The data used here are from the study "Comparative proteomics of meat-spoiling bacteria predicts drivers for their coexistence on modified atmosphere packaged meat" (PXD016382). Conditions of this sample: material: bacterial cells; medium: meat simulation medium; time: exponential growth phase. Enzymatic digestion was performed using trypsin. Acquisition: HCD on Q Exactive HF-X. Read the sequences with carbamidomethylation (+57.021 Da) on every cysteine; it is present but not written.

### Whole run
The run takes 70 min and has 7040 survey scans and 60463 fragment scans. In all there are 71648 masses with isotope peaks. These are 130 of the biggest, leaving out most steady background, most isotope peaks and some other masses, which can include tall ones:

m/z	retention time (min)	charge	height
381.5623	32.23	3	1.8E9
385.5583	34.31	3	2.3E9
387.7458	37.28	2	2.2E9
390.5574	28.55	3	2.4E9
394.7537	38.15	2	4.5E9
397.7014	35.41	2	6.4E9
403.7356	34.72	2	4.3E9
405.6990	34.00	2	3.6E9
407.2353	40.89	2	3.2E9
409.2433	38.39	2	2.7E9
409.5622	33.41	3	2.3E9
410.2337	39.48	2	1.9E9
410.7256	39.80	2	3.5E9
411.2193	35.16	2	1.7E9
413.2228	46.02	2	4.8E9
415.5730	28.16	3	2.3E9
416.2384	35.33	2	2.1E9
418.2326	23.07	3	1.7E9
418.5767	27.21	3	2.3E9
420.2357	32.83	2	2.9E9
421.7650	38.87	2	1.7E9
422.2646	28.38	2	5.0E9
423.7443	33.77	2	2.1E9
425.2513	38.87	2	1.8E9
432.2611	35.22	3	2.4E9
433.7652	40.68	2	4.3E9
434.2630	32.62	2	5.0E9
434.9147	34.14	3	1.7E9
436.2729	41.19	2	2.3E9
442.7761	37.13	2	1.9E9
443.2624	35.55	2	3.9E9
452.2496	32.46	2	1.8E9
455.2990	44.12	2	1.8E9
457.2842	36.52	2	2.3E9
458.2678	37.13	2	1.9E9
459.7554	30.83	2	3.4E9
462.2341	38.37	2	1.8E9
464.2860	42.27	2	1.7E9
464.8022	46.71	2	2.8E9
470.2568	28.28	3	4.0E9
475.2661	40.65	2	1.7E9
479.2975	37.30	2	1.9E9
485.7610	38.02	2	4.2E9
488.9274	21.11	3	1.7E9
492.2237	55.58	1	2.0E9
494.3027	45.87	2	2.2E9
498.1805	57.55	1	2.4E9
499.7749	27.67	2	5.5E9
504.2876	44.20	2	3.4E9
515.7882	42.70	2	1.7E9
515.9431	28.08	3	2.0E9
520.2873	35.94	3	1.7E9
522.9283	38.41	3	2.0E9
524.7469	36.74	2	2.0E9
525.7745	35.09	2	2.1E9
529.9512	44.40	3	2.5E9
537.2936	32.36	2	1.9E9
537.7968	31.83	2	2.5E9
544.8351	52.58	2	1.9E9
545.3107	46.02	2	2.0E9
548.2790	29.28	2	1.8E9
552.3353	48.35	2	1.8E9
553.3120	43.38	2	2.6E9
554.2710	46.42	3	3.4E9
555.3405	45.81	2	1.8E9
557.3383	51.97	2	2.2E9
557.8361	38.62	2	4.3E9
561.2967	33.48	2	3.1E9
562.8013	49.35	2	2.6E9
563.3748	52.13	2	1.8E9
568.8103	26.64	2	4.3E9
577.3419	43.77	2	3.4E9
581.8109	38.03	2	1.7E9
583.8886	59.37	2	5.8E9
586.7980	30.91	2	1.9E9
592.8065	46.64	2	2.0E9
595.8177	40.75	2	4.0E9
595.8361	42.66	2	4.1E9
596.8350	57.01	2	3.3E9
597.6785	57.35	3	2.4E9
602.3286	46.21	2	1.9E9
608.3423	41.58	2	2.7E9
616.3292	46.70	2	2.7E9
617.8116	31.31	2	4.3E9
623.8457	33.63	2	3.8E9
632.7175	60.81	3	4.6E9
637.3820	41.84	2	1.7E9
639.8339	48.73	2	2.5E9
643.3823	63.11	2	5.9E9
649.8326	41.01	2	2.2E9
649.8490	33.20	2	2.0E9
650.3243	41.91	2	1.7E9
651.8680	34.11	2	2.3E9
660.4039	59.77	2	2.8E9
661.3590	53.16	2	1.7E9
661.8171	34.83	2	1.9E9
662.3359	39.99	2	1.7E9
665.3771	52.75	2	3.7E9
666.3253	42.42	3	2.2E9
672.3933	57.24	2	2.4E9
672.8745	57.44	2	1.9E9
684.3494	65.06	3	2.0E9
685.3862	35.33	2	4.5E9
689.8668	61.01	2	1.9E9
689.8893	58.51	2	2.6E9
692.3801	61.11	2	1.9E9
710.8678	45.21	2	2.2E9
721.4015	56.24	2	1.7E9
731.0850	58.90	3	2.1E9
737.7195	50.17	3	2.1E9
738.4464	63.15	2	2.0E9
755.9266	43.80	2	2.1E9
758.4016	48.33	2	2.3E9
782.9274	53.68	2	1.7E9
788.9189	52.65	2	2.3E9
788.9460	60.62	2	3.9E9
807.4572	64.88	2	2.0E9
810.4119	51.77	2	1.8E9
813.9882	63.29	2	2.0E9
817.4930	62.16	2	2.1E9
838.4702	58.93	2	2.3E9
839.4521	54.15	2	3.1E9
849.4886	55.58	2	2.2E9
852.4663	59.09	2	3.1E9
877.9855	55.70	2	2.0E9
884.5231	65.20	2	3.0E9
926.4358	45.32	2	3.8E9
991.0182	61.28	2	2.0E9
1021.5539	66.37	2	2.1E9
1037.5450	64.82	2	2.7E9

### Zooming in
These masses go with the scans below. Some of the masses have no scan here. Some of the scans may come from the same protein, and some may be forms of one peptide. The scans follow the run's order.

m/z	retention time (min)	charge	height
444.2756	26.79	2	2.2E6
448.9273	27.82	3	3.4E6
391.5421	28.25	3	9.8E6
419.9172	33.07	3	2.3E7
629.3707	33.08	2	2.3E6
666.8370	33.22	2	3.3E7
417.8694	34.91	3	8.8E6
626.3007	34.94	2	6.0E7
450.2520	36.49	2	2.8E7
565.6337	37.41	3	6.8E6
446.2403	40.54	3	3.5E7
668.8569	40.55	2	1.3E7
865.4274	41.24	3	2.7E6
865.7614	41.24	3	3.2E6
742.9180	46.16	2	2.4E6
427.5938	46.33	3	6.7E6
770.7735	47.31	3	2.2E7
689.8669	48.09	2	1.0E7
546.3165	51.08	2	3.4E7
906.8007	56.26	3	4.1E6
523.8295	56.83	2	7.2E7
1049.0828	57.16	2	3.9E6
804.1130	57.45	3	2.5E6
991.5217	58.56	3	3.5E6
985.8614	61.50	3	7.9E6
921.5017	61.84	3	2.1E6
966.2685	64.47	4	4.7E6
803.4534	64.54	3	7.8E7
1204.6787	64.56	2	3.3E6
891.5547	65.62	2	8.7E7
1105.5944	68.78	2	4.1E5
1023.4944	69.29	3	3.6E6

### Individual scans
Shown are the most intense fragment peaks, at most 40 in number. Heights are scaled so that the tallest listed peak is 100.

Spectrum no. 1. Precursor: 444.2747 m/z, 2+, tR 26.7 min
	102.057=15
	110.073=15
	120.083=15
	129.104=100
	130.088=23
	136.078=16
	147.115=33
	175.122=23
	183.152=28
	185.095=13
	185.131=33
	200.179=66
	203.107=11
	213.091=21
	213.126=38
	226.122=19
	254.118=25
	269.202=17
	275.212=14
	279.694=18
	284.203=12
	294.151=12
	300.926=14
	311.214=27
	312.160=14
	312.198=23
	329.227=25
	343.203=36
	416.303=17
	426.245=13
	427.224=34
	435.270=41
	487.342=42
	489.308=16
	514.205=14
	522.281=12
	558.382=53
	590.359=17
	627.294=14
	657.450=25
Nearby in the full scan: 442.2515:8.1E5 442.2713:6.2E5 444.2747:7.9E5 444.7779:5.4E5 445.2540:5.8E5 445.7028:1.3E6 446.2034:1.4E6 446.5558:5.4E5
What each peak is: y1 +R at 175.122 | y3 +LK at 416.303 | y4 +A at 487.342 | y5 +A at 558.382 | y5++ at 279.694 | y6 +V at 657.450 | y6++ at 329.227 | b2-H2O at 213.091 | b3-H2O at 312.160 | a1 at 102.057 | a2 at 203.107 | prec-H2O++ at 435.270 | int(TVAA) at 343.203
Likeliest peptide: ETVAALKR [0.99]
Source protein: Probable cadmium-transporting ATPase (CNY62_07140, A0A1D2KXA6)

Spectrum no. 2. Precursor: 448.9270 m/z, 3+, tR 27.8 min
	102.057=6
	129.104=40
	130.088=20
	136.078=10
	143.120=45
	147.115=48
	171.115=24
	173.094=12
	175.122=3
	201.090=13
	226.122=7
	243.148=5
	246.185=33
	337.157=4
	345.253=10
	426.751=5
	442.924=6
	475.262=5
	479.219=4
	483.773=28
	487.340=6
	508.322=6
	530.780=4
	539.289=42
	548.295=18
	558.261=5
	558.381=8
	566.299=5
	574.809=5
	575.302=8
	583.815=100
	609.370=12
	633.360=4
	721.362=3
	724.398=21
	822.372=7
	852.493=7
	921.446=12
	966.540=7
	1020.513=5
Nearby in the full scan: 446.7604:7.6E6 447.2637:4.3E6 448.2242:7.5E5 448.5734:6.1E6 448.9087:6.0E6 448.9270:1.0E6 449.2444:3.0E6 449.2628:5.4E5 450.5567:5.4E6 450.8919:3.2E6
Relative to scan 1, the neutral mass is about 457.22 Da heavier. The peaks in common include scan 1's y1, y4 and y5.
What each peak is: y1 +R at 175.122 | y4 +ALK at 487.340 | y5 +A at 558.381 | y9++ at 508.322 | a1 at 102.057 | prec-H2O+++ at 442.924
Likeliest peptide: EEAKETVAALKR [0.70]
Source protein: Probable cadmium-transporting ATPase (CNY62_07140, A0A1D2KXA6), if the peptide is right

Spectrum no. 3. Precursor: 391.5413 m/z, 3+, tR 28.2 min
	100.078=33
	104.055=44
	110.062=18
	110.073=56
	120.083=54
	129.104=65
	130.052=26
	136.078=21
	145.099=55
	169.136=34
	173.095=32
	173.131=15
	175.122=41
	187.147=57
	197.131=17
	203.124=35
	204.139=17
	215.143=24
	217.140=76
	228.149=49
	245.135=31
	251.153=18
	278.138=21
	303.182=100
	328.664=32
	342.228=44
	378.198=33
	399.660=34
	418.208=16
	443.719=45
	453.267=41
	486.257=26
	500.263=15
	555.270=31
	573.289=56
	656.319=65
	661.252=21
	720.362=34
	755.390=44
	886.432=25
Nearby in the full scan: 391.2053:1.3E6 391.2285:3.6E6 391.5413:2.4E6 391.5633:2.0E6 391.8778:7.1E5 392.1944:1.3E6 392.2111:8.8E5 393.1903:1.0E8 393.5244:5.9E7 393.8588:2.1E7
What each peak is: y1 +R at 175.122 | y2 +Q at 303.182 | y3 +D at 418.208 | y4 +H at 555.270 | y4++ at 278.138 | y5 +T at 656.319 | y5++ at 328.664 | y6 +V at 755.390 | y6++ at 378.198 | y7 +M at 886.432 | y7++ at 443.719 | y8++ +I at 500.263 | b2 +AT at 173.095 | a2 at 145.099 | int(TI-CO) at 187.147 | int(TI-H2O) at 197.131 | int(TI) at 215.143 | int(IM-CO) at 217.140 | int(IM) at 245.135 | Imm-M at 104.055 | Imm-H at 110.073
Likeliest peptide: ATIMVTHDQR at M+1 [0.90]
Source protein: Putative hemin import ATP-binding protein HrtA (bceA, A0A1D2KUT7)

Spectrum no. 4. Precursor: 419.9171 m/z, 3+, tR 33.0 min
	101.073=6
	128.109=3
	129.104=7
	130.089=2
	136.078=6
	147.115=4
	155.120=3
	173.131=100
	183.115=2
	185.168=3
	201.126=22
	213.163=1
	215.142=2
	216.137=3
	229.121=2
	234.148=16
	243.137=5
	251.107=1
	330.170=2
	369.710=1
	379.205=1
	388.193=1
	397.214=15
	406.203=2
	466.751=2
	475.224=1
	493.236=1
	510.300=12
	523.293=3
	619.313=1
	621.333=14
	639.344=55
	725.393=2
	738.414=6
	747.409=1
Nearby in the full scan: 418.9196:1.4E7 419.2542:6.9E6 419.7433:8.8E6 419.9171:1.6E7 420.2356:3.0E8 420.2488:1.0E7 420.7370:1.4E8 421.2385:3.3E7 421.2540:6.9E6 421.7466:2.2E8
What each peak is: y5 at 619.313 | y6 +K at 747.409 | y8++ +GQ at 466.751 | y9++ +I at 523.293 | b2 +VL at 213.163 | a2 at 185.168 | Imm-Q at 101.073
Likeliest peptide: VLIGQKEDISR [0.90]
Source protein: Pullulanase (BTBSAS_10323, A0A2X0QCU2)
Probably mixed in: TVELYSK, charge 2, m/z 420.23; its peaks: y1 at 147.115 | b2 at 201.126 | y2 at 234.148 | b3 at 330.170 | y3 at 397.214 | y4 at 510.300 | y5 at 639.344 | y6 at 738.414

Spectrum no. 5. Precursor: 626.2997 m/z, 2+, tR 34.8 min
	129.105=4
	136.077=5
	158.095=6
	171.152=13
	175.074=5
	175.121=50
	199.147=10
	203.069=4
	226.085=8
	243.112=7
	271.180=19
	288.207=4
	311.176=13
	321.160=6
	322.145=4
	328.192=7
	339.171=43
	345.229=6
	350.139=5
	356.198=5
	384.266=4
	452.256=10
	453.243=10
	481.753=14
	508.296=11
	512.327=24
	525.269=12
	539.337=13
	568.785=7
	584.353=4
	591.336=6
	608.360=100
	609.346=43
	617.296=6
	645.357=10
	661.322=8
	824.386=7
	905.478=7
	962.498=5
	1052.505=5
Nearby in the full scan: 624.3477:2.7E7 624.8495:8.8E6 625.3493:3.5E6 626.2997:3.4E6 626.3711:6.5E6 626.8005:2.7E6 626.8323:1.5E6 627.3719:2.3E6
What each peak is: y1 +R at 175.121 | y2 +L at 288.207 | y3 +G at 345.229 | y4 +Y at 508.296 | y5 +H at 645.357 | y7 +PY at 905.478 | y7++ at 453.243 | y8 +G at 962.498 | y8++ at 481.753 | y9++ +S at 525.269 | y10++ +S at 568.785 | b2 +DS at 203.069 | y1-NH3 at 158.095 | y2-NH3 at 271.180 | a2 at 175.074 | prec-H2O++ at 617.296 | Imm-Y at 136.077
Likeliest peptide: DSSGPYHYGLR [0.99]
Source protein: Peptidase M42 (CNY62_03015, A0A1D2L5S7)
Probably mixed in: VVEVYGPESSGK, charge 2, m/z 625.83; its peaks: b2 at 199.147 | b3 at 328.192 | y7 at 661.322 | y8 at 824.386 | y10 at 1052.505

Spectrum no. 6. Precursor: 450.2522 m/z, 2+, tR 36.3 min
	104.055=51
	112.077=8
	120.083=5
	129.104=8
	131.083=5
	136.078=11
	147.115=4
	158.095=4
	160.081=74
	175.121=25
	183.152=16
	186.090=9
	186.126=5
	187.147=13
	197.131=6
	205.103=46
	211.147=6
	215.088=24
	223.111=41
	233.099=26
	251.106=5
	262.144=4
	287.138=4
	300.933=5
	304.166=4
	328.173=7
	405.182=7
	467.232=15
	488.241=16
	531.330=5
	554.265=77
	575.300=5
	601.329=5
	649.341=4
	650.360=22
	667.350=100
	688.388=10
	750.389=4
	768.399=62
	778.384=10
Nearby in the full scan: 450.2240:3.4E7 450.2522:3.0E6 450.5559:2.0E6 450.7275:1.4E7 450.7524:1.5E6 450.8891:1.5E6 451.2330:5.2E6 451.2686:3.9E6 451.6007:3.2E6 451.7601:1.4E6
What each peak is: y1 +K at 147.115 | y2 +D at 262.144 | y4 +PE at 488.241 | y5 +L at 601.329 | b2 +AN at 186.090 | y1-H2O at 129.104 | a2 at 158.095
Likeliest peptide: ANLLPEDK [0.90]
Source protein: Probable cadmium-transporting ATPase (CNY62_07140, A0A1D2KXA6)
Probably mixed in: MTLSYER, charge 2, m/z 450.23; its peaks: y1 at 175.121 | b2 at 233.099 | y2 at 304.166 | y3 at 467.232 | y4 at 554.265 | y5 at 667.350 | y6 at 768.399

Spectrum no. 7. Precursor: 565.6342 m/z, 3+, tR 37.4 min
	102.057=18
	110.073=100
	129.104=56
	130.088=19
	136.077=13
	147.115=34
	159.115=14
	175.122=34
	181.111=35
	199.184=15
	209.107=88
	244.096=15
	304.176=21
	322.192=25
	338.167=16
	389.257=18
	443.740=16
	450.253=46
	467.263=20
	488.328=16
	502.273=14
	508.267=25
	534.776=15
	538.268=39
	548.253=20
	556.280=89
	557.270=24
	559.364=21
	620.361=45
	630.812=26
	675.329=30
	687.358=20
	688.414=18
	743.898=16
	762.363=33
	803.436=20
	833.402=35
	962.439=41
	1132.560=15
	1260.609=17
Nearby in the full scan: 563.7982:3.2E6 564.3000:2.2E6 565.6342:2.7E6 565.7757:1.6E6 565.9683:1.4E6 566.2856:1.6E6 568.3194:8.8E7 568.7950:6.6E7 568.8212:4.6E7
What each peak is: y1 +R at 175.122 | y4 +AYE at 538.268 | y5 +H at 675.329 | y5++ at 338.167 | y6 +S at 762.363 | y7 +A at 833.402 | y8 +E at 962.439 | y10 +GI at 1132.560 | y12 +GA at 1260.609 | y12++ at 630.812 | y14++ +LI at 743.898 | b2 +HA at 209.107 | b3 +L at 322.192 | b7 at 620.361 | b10++ +IEA at 467.263 | b3-H2O at 304.176 | b14-H2O++ at 687.358 | a2 at 181.111 | Imm-E at 102.057 | Imm-H at 110.073 | Imm-Y at 136.077
Likeliest peptide: HALIGAGIEASHAYER [0.99]
Source protein: Peptidase M42 (CNY62_03015, A0A1D2L5S7)

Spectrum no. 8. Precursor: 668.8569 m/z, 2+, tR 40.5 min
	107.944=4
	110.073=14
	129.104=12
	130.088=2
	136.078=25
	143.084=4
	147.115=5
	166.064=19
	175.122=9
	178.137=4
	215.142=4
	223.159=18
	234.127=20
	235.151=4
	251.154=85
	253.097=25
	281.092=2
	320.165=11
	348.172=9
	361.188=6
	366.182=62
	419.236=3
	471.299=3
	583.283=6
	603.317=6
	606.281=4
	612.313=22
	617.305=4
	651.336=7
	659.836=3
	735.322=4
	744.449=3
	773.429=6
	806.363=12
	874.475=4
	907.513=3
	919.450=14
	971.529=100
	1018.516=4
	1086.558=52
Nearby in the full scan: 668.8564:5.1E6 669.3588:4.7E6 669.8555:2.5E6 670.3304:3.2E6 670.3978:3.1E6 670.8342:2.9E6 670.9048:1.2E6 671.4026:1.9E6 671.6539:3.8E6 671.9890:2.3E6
What each peak is: y1 +R at 175.122 | y3 +GE at 361.188 | y5 +IE at 603.317 | y7 +GI at 773.429 | y8 +T at 874.475 | y9 +P at 971.529 | y10 +D at 1086.558 | y11++ +H at 612.313 | b2 +LH at 251.154 | b3 +D at 366.182 | b3-H2O at 348.172 | a2 at 223.159 | int(HD) at 253.097 | Imm-H at 110.073
Likeliest peptide: LHDPTGIIEGER [0.99]
Source protein: Pullulanase (BTBSAS_10323, A0A2X0QCU2)

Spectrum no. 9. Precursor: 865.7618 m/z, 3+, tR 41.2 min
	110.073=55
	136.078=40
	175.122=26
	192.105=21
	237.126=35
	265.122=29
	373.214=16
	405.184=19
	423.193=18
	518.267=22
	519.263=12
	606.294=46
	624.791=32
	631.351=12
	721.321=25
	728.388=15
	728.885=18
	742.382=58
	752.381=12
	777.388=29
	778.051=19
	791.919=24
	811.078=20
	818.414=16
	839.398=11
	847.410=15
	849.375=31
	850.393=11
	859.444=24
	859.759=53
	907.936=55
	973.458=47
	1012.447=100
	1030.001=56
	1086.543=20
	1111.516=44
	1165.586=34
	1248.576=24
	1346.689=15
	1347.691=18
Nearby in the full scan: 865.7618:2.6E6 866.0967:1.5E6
What each peak is: y1 +R at 175.122 | y5 at 519.263 | y6 +S at 606.294 | y7 +D at 721.321 | y8 +Q at 849.375 | y9 +Y at 1012.447 | y10 +V at 1111.516 | y11 +H at 1248.576 | y11++ at 624.791 | y15++ at 839.398 | y16++ +H at 907.936 | y17++ +M at 973.458 | y18++ +L at 1030.001 | y19++ +I at 1086.543 | y21++ +GT at 1165.586 | y21+++ at 777.388 | b2 +YT at 265.122 | b4 +GT at 423.193 | b12 at 1346.689 | b13++ +H at 742.382 | b14++ +V at 791.919 | b4-H2O at 405.184 | b5-H2O at 518.267 | b6-H2O at 631.351 | a2 at 237.126 | prec-NH3+++ at 859.759 | int(TGTI) at 373.214 | Imm-H at 110.073 | Imm-Y at 136.078 | b12 M+1 at 1347.691
Likeliest peptide: YTGTILMHQTTVHVYQDSGSAER at M+1 [0.99]
Source protein: Peptidase M42 (CNY62_03015, A0A1D2L5S7)

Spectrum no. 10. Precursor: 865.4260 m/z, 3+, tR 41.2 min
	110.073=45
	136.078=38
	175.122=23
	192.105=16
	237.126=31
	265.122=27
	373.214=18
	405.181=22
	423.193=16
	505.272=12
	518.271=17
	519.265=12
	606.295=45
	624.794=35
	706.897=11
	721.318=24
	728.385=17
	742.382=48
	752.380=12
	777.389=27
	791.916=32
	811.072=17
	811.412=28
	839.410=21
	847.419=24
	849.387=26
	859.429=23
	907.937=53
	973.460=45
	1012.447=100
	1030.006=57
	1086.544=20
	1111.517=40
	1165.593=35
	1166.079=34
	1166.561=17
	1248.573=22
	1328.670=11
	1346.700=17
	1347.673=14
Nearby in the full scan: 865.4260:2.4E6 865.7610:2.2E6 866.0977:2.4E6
What each peak is: y1 +R at 175.122 | y5 at 519.265 | y6 +S at 606.295 | y7 +D at 721.318 | y8 +Q at 849.387 | y9 +Y at 1012.447 | y10 +V at 1111.517 | y11 +H at 1248.573 | y11++ at 624.794 | y15++ at 839.410 | y16++ +H at 907.937 | y17++ +M at 973.460 | y18++ +L at 1030.006 | y19++ +I at 1086.544 | y21+++ +GT at 777.389 | y22+++ +T at 811.072 | b2 +YT at 265.122 | b4 +GT at 423.193 | b12 at 1346.700 | b13++ +H at 742.382 | b14++ +V at 791.916 | b4-H2O at 405.181 | b5-H2O at 518.271 | a2 at 237.126 | prec-H2O+++ at 859.429 | int(TGTI) at 373.214 | Imm-H at 110.073 | Imm-Y at 136.078 | y22+++ M+1 at 811.412
Likeliest peptide: YTGTILMHQTTVHVYQDSGSAER [0.99]
Source protein: Peptidase M42 (CNY62_03015, A0A1D2L5S7)

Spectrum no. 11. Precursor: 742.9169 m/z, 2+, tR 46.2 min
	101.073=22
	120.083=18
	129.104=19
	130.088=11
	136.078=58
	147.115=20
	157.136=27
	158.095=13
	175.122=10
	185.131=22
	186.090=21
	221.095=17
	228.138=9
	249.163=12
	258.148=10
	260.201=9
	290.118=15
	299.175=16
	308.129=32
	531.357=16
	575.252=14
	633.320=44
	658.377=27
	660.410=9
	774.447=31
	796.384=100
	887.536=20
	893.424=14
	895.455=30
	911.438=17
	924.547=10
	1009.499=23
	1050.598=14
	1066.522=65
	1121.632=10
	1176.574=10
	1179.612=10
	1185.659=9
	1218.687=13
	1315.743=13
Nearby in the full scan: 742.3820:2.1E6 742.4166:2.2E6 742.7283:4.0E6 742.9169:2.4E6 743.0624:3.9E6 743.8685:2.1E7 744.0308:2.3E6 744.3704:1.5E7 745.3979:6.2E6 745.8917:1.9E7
What each peak is: none
Likeliest peptide: no reliable match

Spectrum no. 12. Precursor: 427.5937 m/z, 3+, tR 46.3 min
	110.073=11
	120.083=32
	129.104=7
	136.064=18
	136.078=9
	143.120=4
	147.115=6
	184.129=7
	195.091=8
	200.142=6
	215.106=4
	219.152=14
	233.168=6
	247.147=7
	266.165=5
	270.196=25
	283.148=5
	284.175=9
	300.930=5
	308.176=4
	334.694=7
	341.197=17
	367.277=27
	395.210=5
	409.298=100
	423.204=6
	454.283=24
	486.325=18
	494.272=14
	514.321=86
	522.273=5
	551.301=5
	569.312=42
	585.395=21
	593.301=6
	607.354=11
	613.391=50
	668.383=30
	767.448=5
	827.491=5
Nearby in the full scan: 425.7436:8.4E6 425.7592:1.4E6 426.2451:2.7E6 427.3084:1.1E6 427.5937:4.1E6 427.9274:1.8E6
What each peak is: y1 +K at 147.115 | y2 +H at 284.175 | y3 +G at 341.197 | y4 +I at 454.283 | y5 +D at 569.312 | y6 +V at 668.383 | y6++ at 334.694 | y7 +V at 767.448 | b2 +RL at 270.196 | b3++ +P at 184.129 | b4 +F at 514.321 | b5 +V at 613.391 | b7 +VD at 827.491 | y1-H2O at 129.104 | y2-H2O at 266.165 | y5-H2O at 551.301 | a4 at 486.325 | a5 at 585.395 | int(GH) at 195.091 | int(VD) at 215.106 | int(FV-CO) at 219.152 | int(FV) at 247.147 | int(IGH) at 308.176 | int(DIGH) at 423.204 | Imm-H at 110.073 | Imm-F at 120.083
Likeliest peptide: RLPFVVDIGHK [0.99]
Source protein: Probable cadmium-transporting ATPase (CNY62_07140, A0A1D2KXA6)

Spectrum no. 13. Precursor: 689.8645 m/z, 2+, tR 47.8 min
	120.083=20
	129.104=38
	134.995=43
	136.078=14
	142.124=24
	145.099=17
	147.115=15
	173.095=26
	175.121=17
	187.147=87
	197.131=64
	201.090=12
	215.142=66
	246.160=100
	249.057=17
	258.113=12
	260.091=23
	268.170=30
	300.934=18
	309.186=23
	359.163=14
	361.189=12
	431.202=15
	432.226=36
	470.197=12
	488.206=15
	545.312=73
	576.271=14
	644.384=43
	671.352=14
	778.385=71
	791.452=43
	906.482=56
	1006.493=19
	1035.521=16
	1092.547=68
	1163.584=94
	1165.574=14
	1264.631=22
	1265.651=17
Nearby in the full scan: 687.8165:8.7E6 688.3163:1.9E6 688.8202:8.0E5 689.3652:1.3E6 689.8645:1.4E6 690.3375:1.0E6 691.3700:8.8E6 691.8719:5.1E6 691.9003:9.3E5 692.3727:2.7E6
What each peak is: none
Likeliest peptide: no confident match

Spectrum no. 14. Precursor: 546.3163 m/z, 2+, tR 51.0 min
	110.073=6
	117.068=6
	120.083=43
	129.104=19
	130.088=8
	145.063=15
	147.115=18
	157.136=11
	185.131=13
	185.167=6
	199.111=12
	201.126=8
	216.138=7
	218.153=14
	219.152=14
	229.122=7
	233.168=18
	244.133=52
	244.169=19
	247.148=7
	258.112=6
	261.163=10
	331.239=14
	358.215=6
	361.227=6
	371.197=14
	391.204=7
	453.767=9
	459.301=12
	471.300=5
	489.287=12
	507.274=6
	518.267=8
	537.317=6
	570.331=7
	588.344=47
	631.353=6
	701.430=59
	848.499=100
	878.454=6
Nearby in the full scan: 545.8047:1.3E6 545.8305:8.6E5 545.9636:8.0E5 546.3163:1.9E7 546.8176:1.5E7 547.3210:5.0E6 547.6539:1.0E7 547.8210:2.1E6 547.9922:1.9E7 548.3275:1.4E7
What each peak is: y1 +K at 147.115 | y2 +A at 218.153 | y3 +L at 331.239 | y4 +Q at 459.301 | y5 +E at 588.344 | y6 +L at 701.430 | y7 +F at 848.499 | b2 +SG at 145.063 | b3 +V at 244.133 | b4 +F at 391.204 | y1-H2O at 129.104 | y1-NH3 at 130.088 | y2-NH3 at 201.126 | y5-H2O at 570.331 | a2 at 117.068 | a3 at 216.138 | prec-H2O++ at 537.317 | int(LA-CO) at 157.136 | int(LA) at 185.131 | int(VF-CO) at 219.152 | int(FL-CO) at 233.168 | int(VF) at 247.148 | int(EQ) at 258.112 | int(FL) at 261.163 | int(LEQ) at 371.197 | int(FLEQ) at 518.267 | Imm-F at 120.083
Likeliest peptide: SGVFLEQLAK [0.99]
Source protein: Probable cadmium-transporting ATPase (CNY62_07140, A0A1D2KXA6)

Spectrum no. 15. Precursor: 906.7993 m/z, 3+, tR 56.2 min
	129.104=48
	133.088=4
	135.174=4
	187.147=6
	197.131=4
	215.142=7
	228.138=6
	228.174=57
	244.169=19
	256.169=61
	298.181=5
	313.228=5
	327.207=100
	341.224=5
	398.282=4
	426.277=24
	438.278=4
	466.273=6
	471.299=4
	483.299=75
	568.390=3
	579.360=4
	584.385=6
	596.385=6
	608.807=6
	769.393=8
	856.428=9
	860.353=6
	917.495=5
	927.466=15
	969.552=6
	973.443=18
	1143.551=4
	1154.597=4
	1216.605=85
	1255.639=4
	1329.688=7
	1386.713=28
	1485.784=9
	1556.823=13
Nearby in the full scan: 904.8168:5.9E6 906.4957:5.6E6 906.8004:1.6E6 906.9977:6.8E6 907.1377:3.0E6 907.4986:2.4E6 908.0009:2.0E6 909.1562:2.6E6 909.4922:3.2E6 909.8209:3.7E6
What each peak is: y7 at 769.393 | y8 +S at 856.428 | y9 +A at 927.466 | y11 +NI at 1154.597 | y12 +T at 1255.639 | b2 +IT at 215.142 | y1-H2O at 129.104 | b2-H2O at 197.131 | b3-H2O at 298.181 | a2 at 187.147
Likeliest peptide: ITTESTM[Oxidation]NTILELTNIASPTGHTEK [0.90]
Source protein: Peptidase M42 (CNY62_03015, A0A1D2L5S7)

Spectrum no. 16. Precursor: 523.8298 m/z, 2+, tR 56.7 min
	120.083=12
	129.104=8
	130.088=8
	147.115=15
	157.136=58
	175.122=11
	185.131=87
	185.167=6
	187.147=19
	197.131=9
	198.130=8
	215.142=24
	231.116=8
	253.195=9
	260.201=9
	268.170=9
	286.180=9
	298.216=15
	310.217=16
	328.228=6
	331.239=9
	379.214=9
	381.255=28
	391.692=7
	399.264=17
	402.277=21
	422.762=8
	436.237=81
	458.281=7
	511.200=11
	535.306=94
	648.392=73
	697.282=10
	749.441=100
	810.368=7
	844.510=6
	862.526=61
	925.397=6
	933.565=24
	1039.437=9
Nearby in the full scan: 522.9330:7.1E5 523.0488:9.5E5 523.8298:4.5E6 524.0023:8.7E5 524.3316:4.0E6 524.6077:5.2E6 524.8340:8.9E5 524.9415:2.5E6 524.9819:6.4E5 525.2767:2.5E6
What each peak is: y1 +R at 175.122 | y3 +GF at 379.214 | y4 +G at 436.237 | y5 +V at 535.306 | y6 +L at 648.392 | y7 +T at 749.441 | y8 +L at 862.526 | y9 +A at 933.565 | b2 +LA at 185.131 | b3 +L at 298.216 | b4 +T at 399.264 | y8-H2O at 844.510 | y8-H2O++ at 422.762 | y9-H2O++ at 458.281 | b4-H2O at 381.255 | a2 at 157.136 | int(LT-CO) at 187.147 | int(LT-H2O) at 197.131 | int(LT) at 215.142 | int(ALT-H2O) at 268.170 | int(ALT) at 286.180 | int(LTL-H2O) at 310.217 | int(LTL) at 328.228 | Imm-F at 120.083
Likeliest peptide: LALTLVGGFR [0.99]
Source protein: Peptidase M42 (CNY62_03015, A0A1D2L5S7)

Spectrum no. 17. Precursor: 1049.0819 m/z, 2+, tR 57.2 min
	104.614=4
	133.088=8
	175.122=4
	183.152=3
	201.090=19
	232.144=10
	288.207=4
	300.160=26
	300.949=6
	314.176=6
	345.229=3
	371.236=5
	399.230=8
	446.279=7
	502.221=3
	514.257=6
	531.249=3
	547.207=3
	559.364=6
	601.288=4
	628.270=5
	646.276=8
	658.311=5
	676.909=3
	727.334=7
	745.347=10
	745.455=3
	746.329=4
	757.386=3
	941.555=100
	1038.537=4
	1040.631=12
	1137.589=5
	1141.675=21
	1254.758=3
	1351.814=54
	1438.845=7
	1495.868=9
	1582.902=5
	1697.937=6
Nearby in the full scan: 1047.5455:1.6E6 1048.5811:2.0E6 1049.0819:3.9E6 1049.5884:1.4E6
What each peak is: none
Likeliest peptide: no confident match

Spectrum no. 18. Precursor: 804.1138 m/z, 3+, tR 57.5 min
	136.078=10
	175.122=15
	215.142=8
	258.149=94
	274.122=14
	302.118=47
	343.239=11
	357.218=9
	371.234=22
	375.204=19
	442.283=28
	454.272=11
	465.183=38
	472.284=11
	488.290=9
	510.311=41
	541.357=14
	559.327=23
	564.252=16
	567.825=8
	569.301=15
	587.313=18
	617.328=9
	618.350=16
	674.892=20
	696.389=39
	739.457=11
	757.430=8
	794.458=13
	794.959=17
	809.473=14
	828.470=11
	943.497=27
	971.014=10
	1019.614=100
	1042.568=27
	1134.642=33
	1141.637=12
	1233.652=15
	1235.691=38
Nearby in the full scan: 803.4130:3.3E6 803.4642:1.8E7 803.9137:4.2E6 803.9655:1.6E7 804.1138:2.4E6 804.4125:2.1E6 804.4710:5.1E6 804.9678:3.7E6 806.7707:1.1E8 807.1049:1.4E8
What each peak is: y12 at 1233.652 | y12++ at 617.328 | y18++ at 971.014 | b2 +LT at 215.142 | b4 +AA at 357.218 | Imm-Y at 136.078
Likeliest peptide: LTAAIFNLGYLPGGDKEITTTSK [0.60]
Source protein: rRNA methyltransferase (CNY62_11485, A0A1D2KW20), if the peptide is right
Probably mixed in: SGLLTDPLLHAIAER, charge 2, m/z 803.46; its peaks: y1 at 175.122 | b3 at 258.149 | b4 at 371.234 | y3 at 375.204 | b5 at 472.284 | y4 at 488.290 | y5 at 559.327 | b6 at 587.313 | y6 at 696.389 | y7 at 809.473 | y9 at 1019.614 | y10 at 1134.642 | y11 at 1235.691

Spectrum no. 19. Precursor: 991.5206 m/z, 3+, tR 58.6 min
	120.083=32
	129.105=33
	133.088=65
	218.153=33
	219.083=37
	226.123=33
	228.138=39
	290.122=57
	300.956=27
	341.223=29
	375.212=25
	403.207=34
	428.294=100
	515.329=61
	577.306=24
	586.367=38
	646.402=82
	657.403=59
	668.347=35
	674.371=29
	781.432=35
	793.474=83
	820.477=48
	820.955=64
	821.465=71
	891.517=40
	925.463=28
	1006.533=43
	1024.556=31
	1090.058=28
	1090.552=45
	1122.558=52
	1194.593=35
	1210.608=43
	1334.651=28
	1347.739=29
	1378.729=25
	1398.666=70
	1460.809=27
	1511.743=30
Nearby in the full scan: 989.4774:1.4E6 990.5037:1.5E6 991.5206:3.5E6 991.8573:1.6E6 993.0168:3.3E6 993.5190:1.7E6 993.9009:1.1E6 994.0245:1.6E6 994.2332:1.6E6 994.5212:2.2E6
What each peak is: y2 +AK at 218.153 | y4 +PI at 428.294 | y5 +S at 515.329 | y6 +A at 586.367 | y7 +A at 657.403 | y8 +Y at 820.477 | y9 +A at 891.517 | y10 +D at 1006.533 | y12 +GM at 1194.593 | y14 +GM[Oxidation] at 1398.666 | y15 +I at 1511.743 | y22++ at 1090.058 | y27++ at 1378.729 | b6 at 646.402 | b7 +F at 793.474 | b13 at 1347.739 | b13++ at 674.371 | b14 +I at 1460.809 | y1-H2O at 129.105 | Imm-F at 120.083 | y22++ M+1 at 1090.552
Likeliest peptide: SKLAFVFPGQGSQIIGM[Oxidation]GMDAYAASPIAK at M+1 [0.60] or SKLAFVFPGQGSQIIGMGM[Oxidation]DAYAASPIAK at M+1 [0.30]
Source protein: Malonyl CoA-acyl carrier protein transacylase (fabD, A0A1D2KXC7)

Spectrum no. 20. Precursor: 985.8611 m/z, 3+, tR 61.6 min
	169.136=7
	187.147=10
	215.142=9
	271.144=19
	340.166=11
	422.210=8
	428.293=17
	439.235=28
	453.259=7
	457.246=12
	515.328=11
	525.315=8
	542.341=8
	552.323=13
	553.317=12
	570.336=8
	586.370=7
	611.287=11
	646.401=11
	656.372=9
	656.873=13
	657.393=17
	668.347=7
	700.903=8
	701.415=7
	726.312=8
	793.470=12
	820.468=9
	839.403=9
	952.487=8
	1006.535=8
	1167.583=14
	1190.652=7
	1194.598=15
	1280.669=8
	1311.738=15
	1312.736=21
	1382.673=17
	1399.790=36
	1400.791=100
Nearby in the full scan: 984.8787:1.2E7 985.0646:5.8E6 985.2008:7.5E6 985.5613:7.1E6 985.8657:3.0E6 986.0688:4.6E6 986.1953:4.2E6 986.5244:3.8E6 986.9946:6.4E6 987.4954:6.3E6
What each peak is: y4 at 428.293 | y5 +S at 515.328 | y6 +A at 586.370 | y8 +YA at 820.468 | y10 +DA at 1006.535 | y12 +GM at 1194.598 | y14 +GM at 1382.673 | b6 at 646.401 | b7 +F at 793.470
Likeliest peptide: SKLAFVFPGQGSQIIGMGMDAYAASPIAK [0.90]
Source protein: Malonyl CoA-acyl carrier protein transacylase (fabD, A0A1D2KXC7)

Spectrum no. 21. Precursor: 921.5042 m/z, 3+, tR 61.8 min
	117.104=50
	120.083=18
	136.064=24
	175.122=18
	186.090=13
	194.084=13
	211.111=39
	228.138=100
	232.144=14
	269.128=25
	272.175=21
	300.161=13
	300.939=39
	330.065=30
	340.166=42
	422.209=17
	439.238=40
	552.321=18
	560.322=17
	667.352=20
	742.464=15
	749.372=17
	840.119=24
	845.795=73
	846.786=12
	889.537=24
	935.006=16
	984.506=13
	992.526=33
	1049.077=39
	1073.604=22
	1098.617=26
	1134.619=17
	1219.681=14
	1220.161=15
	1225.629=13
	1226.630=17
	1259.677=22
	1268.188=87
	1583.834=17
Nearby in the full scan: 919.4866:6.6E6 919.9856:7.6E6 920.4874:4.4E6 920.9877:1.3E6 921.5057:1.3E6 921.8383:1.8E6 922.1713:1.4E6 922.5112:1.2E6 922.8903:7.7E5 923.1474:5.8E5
What each peak is: y1 +R at 175.122 | y2 +G at 232.144 | y7 at 742.464 | y8 +F at 889.537 | y15 at 1583.834 | y18++ +ATI at 935.006 | y19++ +D at 992.526 | y20++ +I at 1049.077 | y21++ +V at 1098.617 | y24++ +GNA at 1219.681 | y25++ +P at 1268.188 | y25+++ at 845.795 | b2 +VQ at 228.138 | y25-NH3++ at 1259.677 | b2-NH3 at 211.111 | int(NA) at 186.090 | int(PGN) at 269.128 | int(IDA) at 300.161 | int(PGNA) at 340.166 | int(PGNAV) at 439.238 | int(PGNAVI) at 552.321 | Imm-F at 120.083
Likeliest peptide: VQPGNAVIDATIGNGHDTLFLANLVGR [0.90]
Source protein: rRNA methyltransferase (CNY62_11485, A0A1D2KW20)

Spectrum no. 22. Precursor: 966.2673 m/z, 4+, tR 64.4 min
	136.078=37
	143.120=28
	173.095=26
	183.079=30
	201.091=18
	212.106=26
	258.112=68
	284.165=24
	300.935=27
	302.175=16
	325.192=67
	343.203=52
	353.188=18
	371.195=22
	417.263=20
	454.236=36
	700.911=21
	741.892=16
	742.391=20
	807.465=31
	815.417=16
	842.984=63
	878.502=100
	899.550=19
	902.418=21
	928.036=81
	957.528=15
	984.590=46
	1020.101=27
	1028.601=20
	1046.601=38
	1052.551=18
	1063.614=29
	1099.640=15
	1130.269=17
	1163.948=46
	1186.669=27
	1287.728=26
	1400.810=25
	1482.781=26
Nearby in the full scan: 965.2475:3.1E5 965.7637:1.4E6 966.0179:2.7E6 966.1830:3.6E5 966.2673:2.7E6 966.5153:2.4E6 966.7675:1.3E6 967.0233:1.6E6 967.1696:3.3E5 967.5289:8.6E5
What each peak is: y3 +NKR at 417.263 | y8 at 899.550 | y9 +E at 1028.601 | y10 +A at 1099.640 | y11 +S at 1186.669 | y12 +T at 1287.728 | y13 +L at 1400.810 | y13++ at 700.911 | y15++ +NV at 807.465 | y16++ +A at 842.984 | y17++ +A at 878.502 | y18++ +V at 928.036 | y19++ +L at 984.590 | y20++ +A at 1020.101 | y21++ +S at 1063.614 | y33+++ at 1130.269 | y34+++ +T at 1163.948 | b2 +EA at 201.091 | b3 +G at 258.112 | b4 +I at 371.195 | b2-H2O at 183.079 | b4-H2O at 353.188 | b5-H2O at 454.236 | b18-H2O++ at 902.418 | a2 at 173.095 | a4 at 343.203 | int(LTS-H2O) at 284.165 | int(LTS) at 302.175 | Imm-Y at 136.078
Likeliest peptide: EAGITADYVAGHSLGEYSALVAANVLTSAEAAQLVNKR at M+2 [0.90]
Source protein: Malonyl CoA-acyl carrier protein transacylase (fabD, A0A1D2KXC7)

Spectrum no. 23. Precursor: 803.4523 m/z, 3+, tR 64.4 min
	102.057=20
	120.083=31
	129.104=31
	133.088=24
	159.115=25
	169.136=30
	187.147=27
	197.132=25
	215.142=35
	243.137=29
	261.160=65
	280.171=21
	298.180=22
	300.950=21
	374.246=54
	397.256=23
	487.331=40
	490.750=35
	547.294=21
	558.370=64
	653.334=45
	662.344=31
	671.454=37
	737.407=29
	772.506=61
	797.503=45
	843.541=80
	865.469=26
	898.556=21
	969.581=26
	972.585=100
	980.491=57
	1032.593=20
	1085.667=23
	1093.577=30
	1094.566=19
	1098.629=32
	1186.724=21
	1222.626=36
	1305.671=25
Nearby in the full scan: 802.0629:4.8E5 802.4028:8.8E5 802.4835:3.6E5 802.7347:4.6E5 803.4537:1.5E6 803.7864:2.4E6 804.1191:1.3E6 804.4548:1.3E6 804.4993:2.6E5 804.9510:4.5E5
What each peak is: y3 +GGK at 261.160 | y4 +L at 374.246 | y5 +I at 487.331 | y6 +A at 558.370 | y7 +L at 671.454 | y8 +T at 772.506 | y9 +A at 843.541 | y10 +E at 972.585 | y11 +L at 1085.667 | y12 +T at 1186.724 | b7 at 737.407 | b8 +Q at 865.469 | b9 +D at 980.491 | b9++ at 490.750 | b10 +L at 1093.577 | b10++ at 547.294 | b11 +E at 1222.626 | b12++ +T at 662.344 | y1-H2O at 129.104 | b12-H2O at 1305.671 | b12-H2O++ at 653.334 | a2 at 159.115 | int(TL-CO) at 187.147 | int(TL-H2O) at 197.132 | int(TL) at 215.142 | int(LE) at 243.137 | Imm-E at 102.057
Likeliest peptide: SVTVHNVQDLETLEATLAILGGK [0.99]
Source protein: Malonyl CoA-acyl carrier protein transacylase (fabD, A0A1D2KXC7)

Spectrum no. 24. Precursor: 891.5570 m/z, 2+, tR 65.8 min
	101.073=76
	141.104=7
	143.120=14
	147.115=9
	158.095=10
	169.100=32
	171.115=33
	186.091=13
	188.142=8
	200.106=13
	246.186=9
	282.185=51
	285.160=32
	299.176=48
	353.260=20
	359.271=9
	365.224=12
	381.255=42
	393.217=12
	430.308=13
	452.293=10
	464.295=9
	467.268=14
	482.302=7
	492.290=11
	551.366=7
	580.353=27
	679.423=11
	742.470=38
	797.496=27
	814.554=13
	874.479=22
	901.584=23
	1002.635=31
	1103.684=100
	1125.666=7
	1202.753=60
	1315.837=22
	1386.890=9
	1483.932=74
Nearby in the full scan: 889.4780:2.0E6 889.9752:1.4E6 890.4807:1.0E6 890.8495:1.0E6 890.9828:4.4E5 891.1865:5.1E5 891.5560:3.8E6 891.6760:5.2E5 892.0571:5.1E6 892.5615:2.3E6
What each peak is: y1 +K at 147.115 | y2 +V at 246.186 | y3 +L at 359.271 | y4 +A at 430.308 | y8 at 814.554 | y9 +S at 901.584 | y10 +T at 1002.635 | y11 +T at 1103.684 | y12 +V at 1202.753 | y13 +L at 1315.837 | y15 +PA at 1483.932 | y15++ at 742.470 | b2 +VA at 171.115 | b3 +Q at 299.176 | b5 +PA at 467.268 | b6 +L at 580.353 | b7 +V at 679.423 | y16-H2O++ at 797.496 | a2 at 143.120 | int(PA-CO) at 141.104 | int(PA) at 169.100 | int(AQ) at 200.106 | int(PAL) at 282.185 | int(PALV) at 381.255 | int(PALVT) at 482.302 | Imm-Q at 101.073
Likeliest peptide: VAQPALVTTSSALLALVK [0.99]
Source protein: Malonyl CoA-acyl carrier protein transacylase (fabD, A0A1D2KXC7)

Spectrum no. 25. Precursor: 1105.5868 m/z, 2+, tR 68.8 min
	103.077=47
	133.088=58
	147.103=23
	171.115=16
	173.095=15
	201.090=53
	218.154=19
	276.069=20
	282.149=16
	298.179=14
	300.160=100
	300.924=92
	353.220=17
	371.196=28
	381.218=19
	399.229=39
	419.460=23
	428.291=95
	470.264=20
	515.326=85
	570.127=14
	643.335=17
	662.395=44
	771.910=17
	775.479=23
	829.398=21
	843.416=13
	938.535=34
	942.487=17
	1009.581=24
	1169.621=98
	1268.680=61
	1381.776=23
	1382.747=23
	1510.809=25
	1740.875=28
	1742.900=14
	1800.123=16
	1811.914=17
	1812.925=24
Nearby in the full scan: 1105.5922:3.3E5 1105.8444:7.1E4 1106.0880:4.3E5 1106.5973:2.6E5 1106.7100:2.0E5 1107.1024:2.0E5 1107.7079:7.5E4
What each peak is: y2 +AK at 218.154 | y4 +PL at 428.291 | y5 +S at 515.326 | y6 +F at 662.395 | y7 +L at 775.479 | y8 +Y at 938.535 | y9 +A at 1009.581 | y10 +C at 1169.621 | y11 +V at 1268.680 | y12 +L at 1381.776 | y13 +E at 1510.809 | y15 +TE at 1740.875 | y16 +A at 1811.914 | b2 +EA at 201.090 | b3 +V at 300.160 | b4 +V at 399.229 | b5 +A at 470.264 | b8 +TEE at 829.398 | b9 +L at 942.487 | b3-H2O at 282.149 | b4-H2O at 381.218 | a2 at 173.095 | int(AV) at 171.115 | int(SPL) at 298.179 | y16 M+1 at 1812.925
Likeliest peptide: EAVVATEELVCAYLFSPLAK [0.50] or EAVVATEELVCAYIFSPLAK [0.50]
Source protein: Peptidase M42 (CNY62_03015, A0A1D2L5S7)

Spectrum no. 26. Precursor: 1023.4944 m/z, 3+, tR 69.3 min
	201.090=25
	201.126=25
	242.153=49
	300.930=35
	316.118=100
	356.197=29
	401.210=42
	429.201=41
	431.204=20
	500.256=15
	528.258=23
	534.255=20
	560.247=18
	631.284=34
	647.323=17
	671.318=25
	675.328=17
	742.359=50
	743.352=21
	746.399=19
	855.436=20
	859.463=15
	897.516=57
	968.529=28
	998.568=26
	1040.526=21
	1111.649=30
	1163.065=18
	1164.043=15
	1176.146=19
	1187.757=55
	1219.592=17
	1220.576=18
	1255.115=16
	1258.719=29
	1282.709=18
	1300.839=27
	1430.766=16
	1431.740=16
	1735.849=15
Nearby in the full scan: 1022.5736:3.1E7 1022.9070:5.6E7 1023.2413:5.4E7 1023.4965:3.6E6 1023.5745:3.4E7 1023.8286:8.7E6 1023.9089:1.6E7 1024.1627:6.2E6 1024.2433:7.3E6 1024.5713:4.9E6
What each peak is: y5 at 534.255 | y6 +H at 671.318 | y7 +A at 742.359 | y8 +I at 855.436 | y9 +L at 968.529 | y13 at 1430.766 | y16 +SSM at 1735.849 | y21++ at 1163.065 | y22++ +L at 1219.592 | y23++ +A at 1255.115 | b2 +AE at 201.090 | b3 +D at 316.118 | b4 +I at 429.201 | b5 +M at 560.247 | b6 +A at 631.284 | a4 at 401.210 | int(DIMA) at 431.204
Likeliest peptide: AEDIMALDMTELSSMADYILIAHGNSEK [0.90]
Source protein: Ribosomal silencing factor RsfS (rsfS, A0A2X0QDF1)

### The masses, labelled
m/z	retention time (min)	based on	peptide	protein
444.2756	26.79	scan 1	ETVAALKR	Probable cadmium-transporting ATPase (A0A1D2KXA6)
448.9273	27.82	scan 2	EEAKETVAALKR (uncertain)	Probable cadmium-transporting ATPase (A0A1D2KXA6), if the peptide is right
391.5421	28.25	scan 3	ATIMVTHDQR at M+1	bceA
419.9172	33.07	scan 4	VLIGQKEDISR	Pullulanase (A0A2X0QCU2)
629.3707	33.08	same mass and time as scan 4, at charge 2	VLIGQKEDISR	Pullulanase (A0A2X0QCU2)
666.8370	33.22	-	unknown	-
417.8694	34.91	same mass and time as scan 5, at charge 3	DSSGPYHYGLR	Peptidase M42 (A0A1D2L5S7)
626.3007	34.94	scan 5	DSSGPYHYGLR	Peptidase M42 (A0A1D2L5S7)
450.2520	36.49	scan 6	ANLLPEDK	Probable cadmium-transporting ATPase (A0A1D2KXA6)
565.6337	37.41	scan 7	HALIGAGIEASHAYER	Peptidase M42 (A0A1D2L5S7)
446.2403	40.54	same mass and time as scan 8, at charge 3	LHDPTGIIEGER	Pullulanase (A0A2X0QCU2)
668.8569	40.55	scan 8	LHDPTGIIEGER	Pullulanase (A0A2X0QCU2)
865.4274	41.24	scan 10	YTGTILMHQTTVHVYQDSGSAER	Peptidase M42 (A0A1D2L5S7)
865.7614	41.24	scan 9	YTGTILMHQTTVHVYQDSGSAER at M+1	Peptidase M42 (A0A1D2L5S7)
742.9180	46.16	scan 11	unknown	-
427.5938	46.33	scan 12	RLPFVVDIGHK	Probable cadmium-transporting ATPase (A0A1D2KXA6)
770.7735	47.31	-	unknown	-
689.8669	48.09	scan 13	unknown	-
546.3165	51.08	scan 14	SGVFLEQLAK	Probable cadmium-transporting ATPase (A0A1D2KXA6)
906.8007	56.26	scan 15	ITTESTM[Oxidation]NTILELTNIASPTGHTEK	Peptidase M42 (A0A1D2L5S7)
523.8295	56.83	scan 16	LALTLVGGFR	Peptidase M42 (A0A1D2L5S7)
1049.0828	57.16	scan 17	unknown	-
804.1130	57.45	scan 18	LTAAIFNLGYLPGGDKEITTTSK (uncertain)	rRNA methyltransferase (A0A1D2KW20), if the peptide is right
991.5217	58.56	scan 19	SKLAFVFPGQGSQIIGM[Oxidation]GMDAYAASPIAK at M+1 (site uncertain)	fabD
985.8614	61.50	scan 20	SKLAFVFPGQGSQIIGMGMDAYAASPIAK	fabD
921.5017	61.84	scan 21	VQPGNAVIDATIGNGHDTLFLANLVGR	rRNA methyltransferase (A0A1D2KW20)
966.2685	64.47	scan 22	EAGITADYVAGHSLGEYSALVAANVLTSAEAAQLVNKR at M+2	fabD
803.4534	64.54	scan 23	SVTVHNVQDLETLEATLAILGGK	fabD
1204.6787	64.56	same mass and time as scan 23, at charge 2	SVTVHNVQDLETLEATLAILGGK	fabD
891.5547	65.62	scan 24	VAQPALVTTSSALLALVK	fabD
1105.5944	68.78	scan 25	EAVVATEELVCAYLFSPLAK (I or L uncertain)	Peptidase M42 (A0A1D2L5S7)
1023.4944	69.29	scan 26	AEDIMALDMTELSSMADYILIAHGNSEK	rsfS

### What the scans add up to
- Scans 1, 6, 12 and 14: 4 peptides of Probable cadmium-transporting ATPase (CNY62_07140, A0A1D2KXA6). These scans cover residues 380-389, 532-539, 570-577 and 634-644 of its 713 residues. Scan 2 may belong here too.
- Scans 4 and 8: 2 peptides of Pullulanase (BTBSAS_10323, A0A2X0QCU2). These scans cover residues 11-22 and 47-57 of its 98 residues.
- Scans 5, 7, 9, 10, 15, 16 and 25: 6 peptides of Peptidase M42 (CNY62_03015, A0A1D2L5S7). These scans cover residues 3-27, 86-95, 114-136, 261-271, 309-324 and 328-347 of its 348 residues.
- Scans 19, 20, 22, 23 and 24: 4 peptides of Malonyl CoA-acyl carrier protein transacylase (fabD, A0A1D2KXC7). These scans cover residues 2-30, 61-116 and 289-311 of its 311 residues.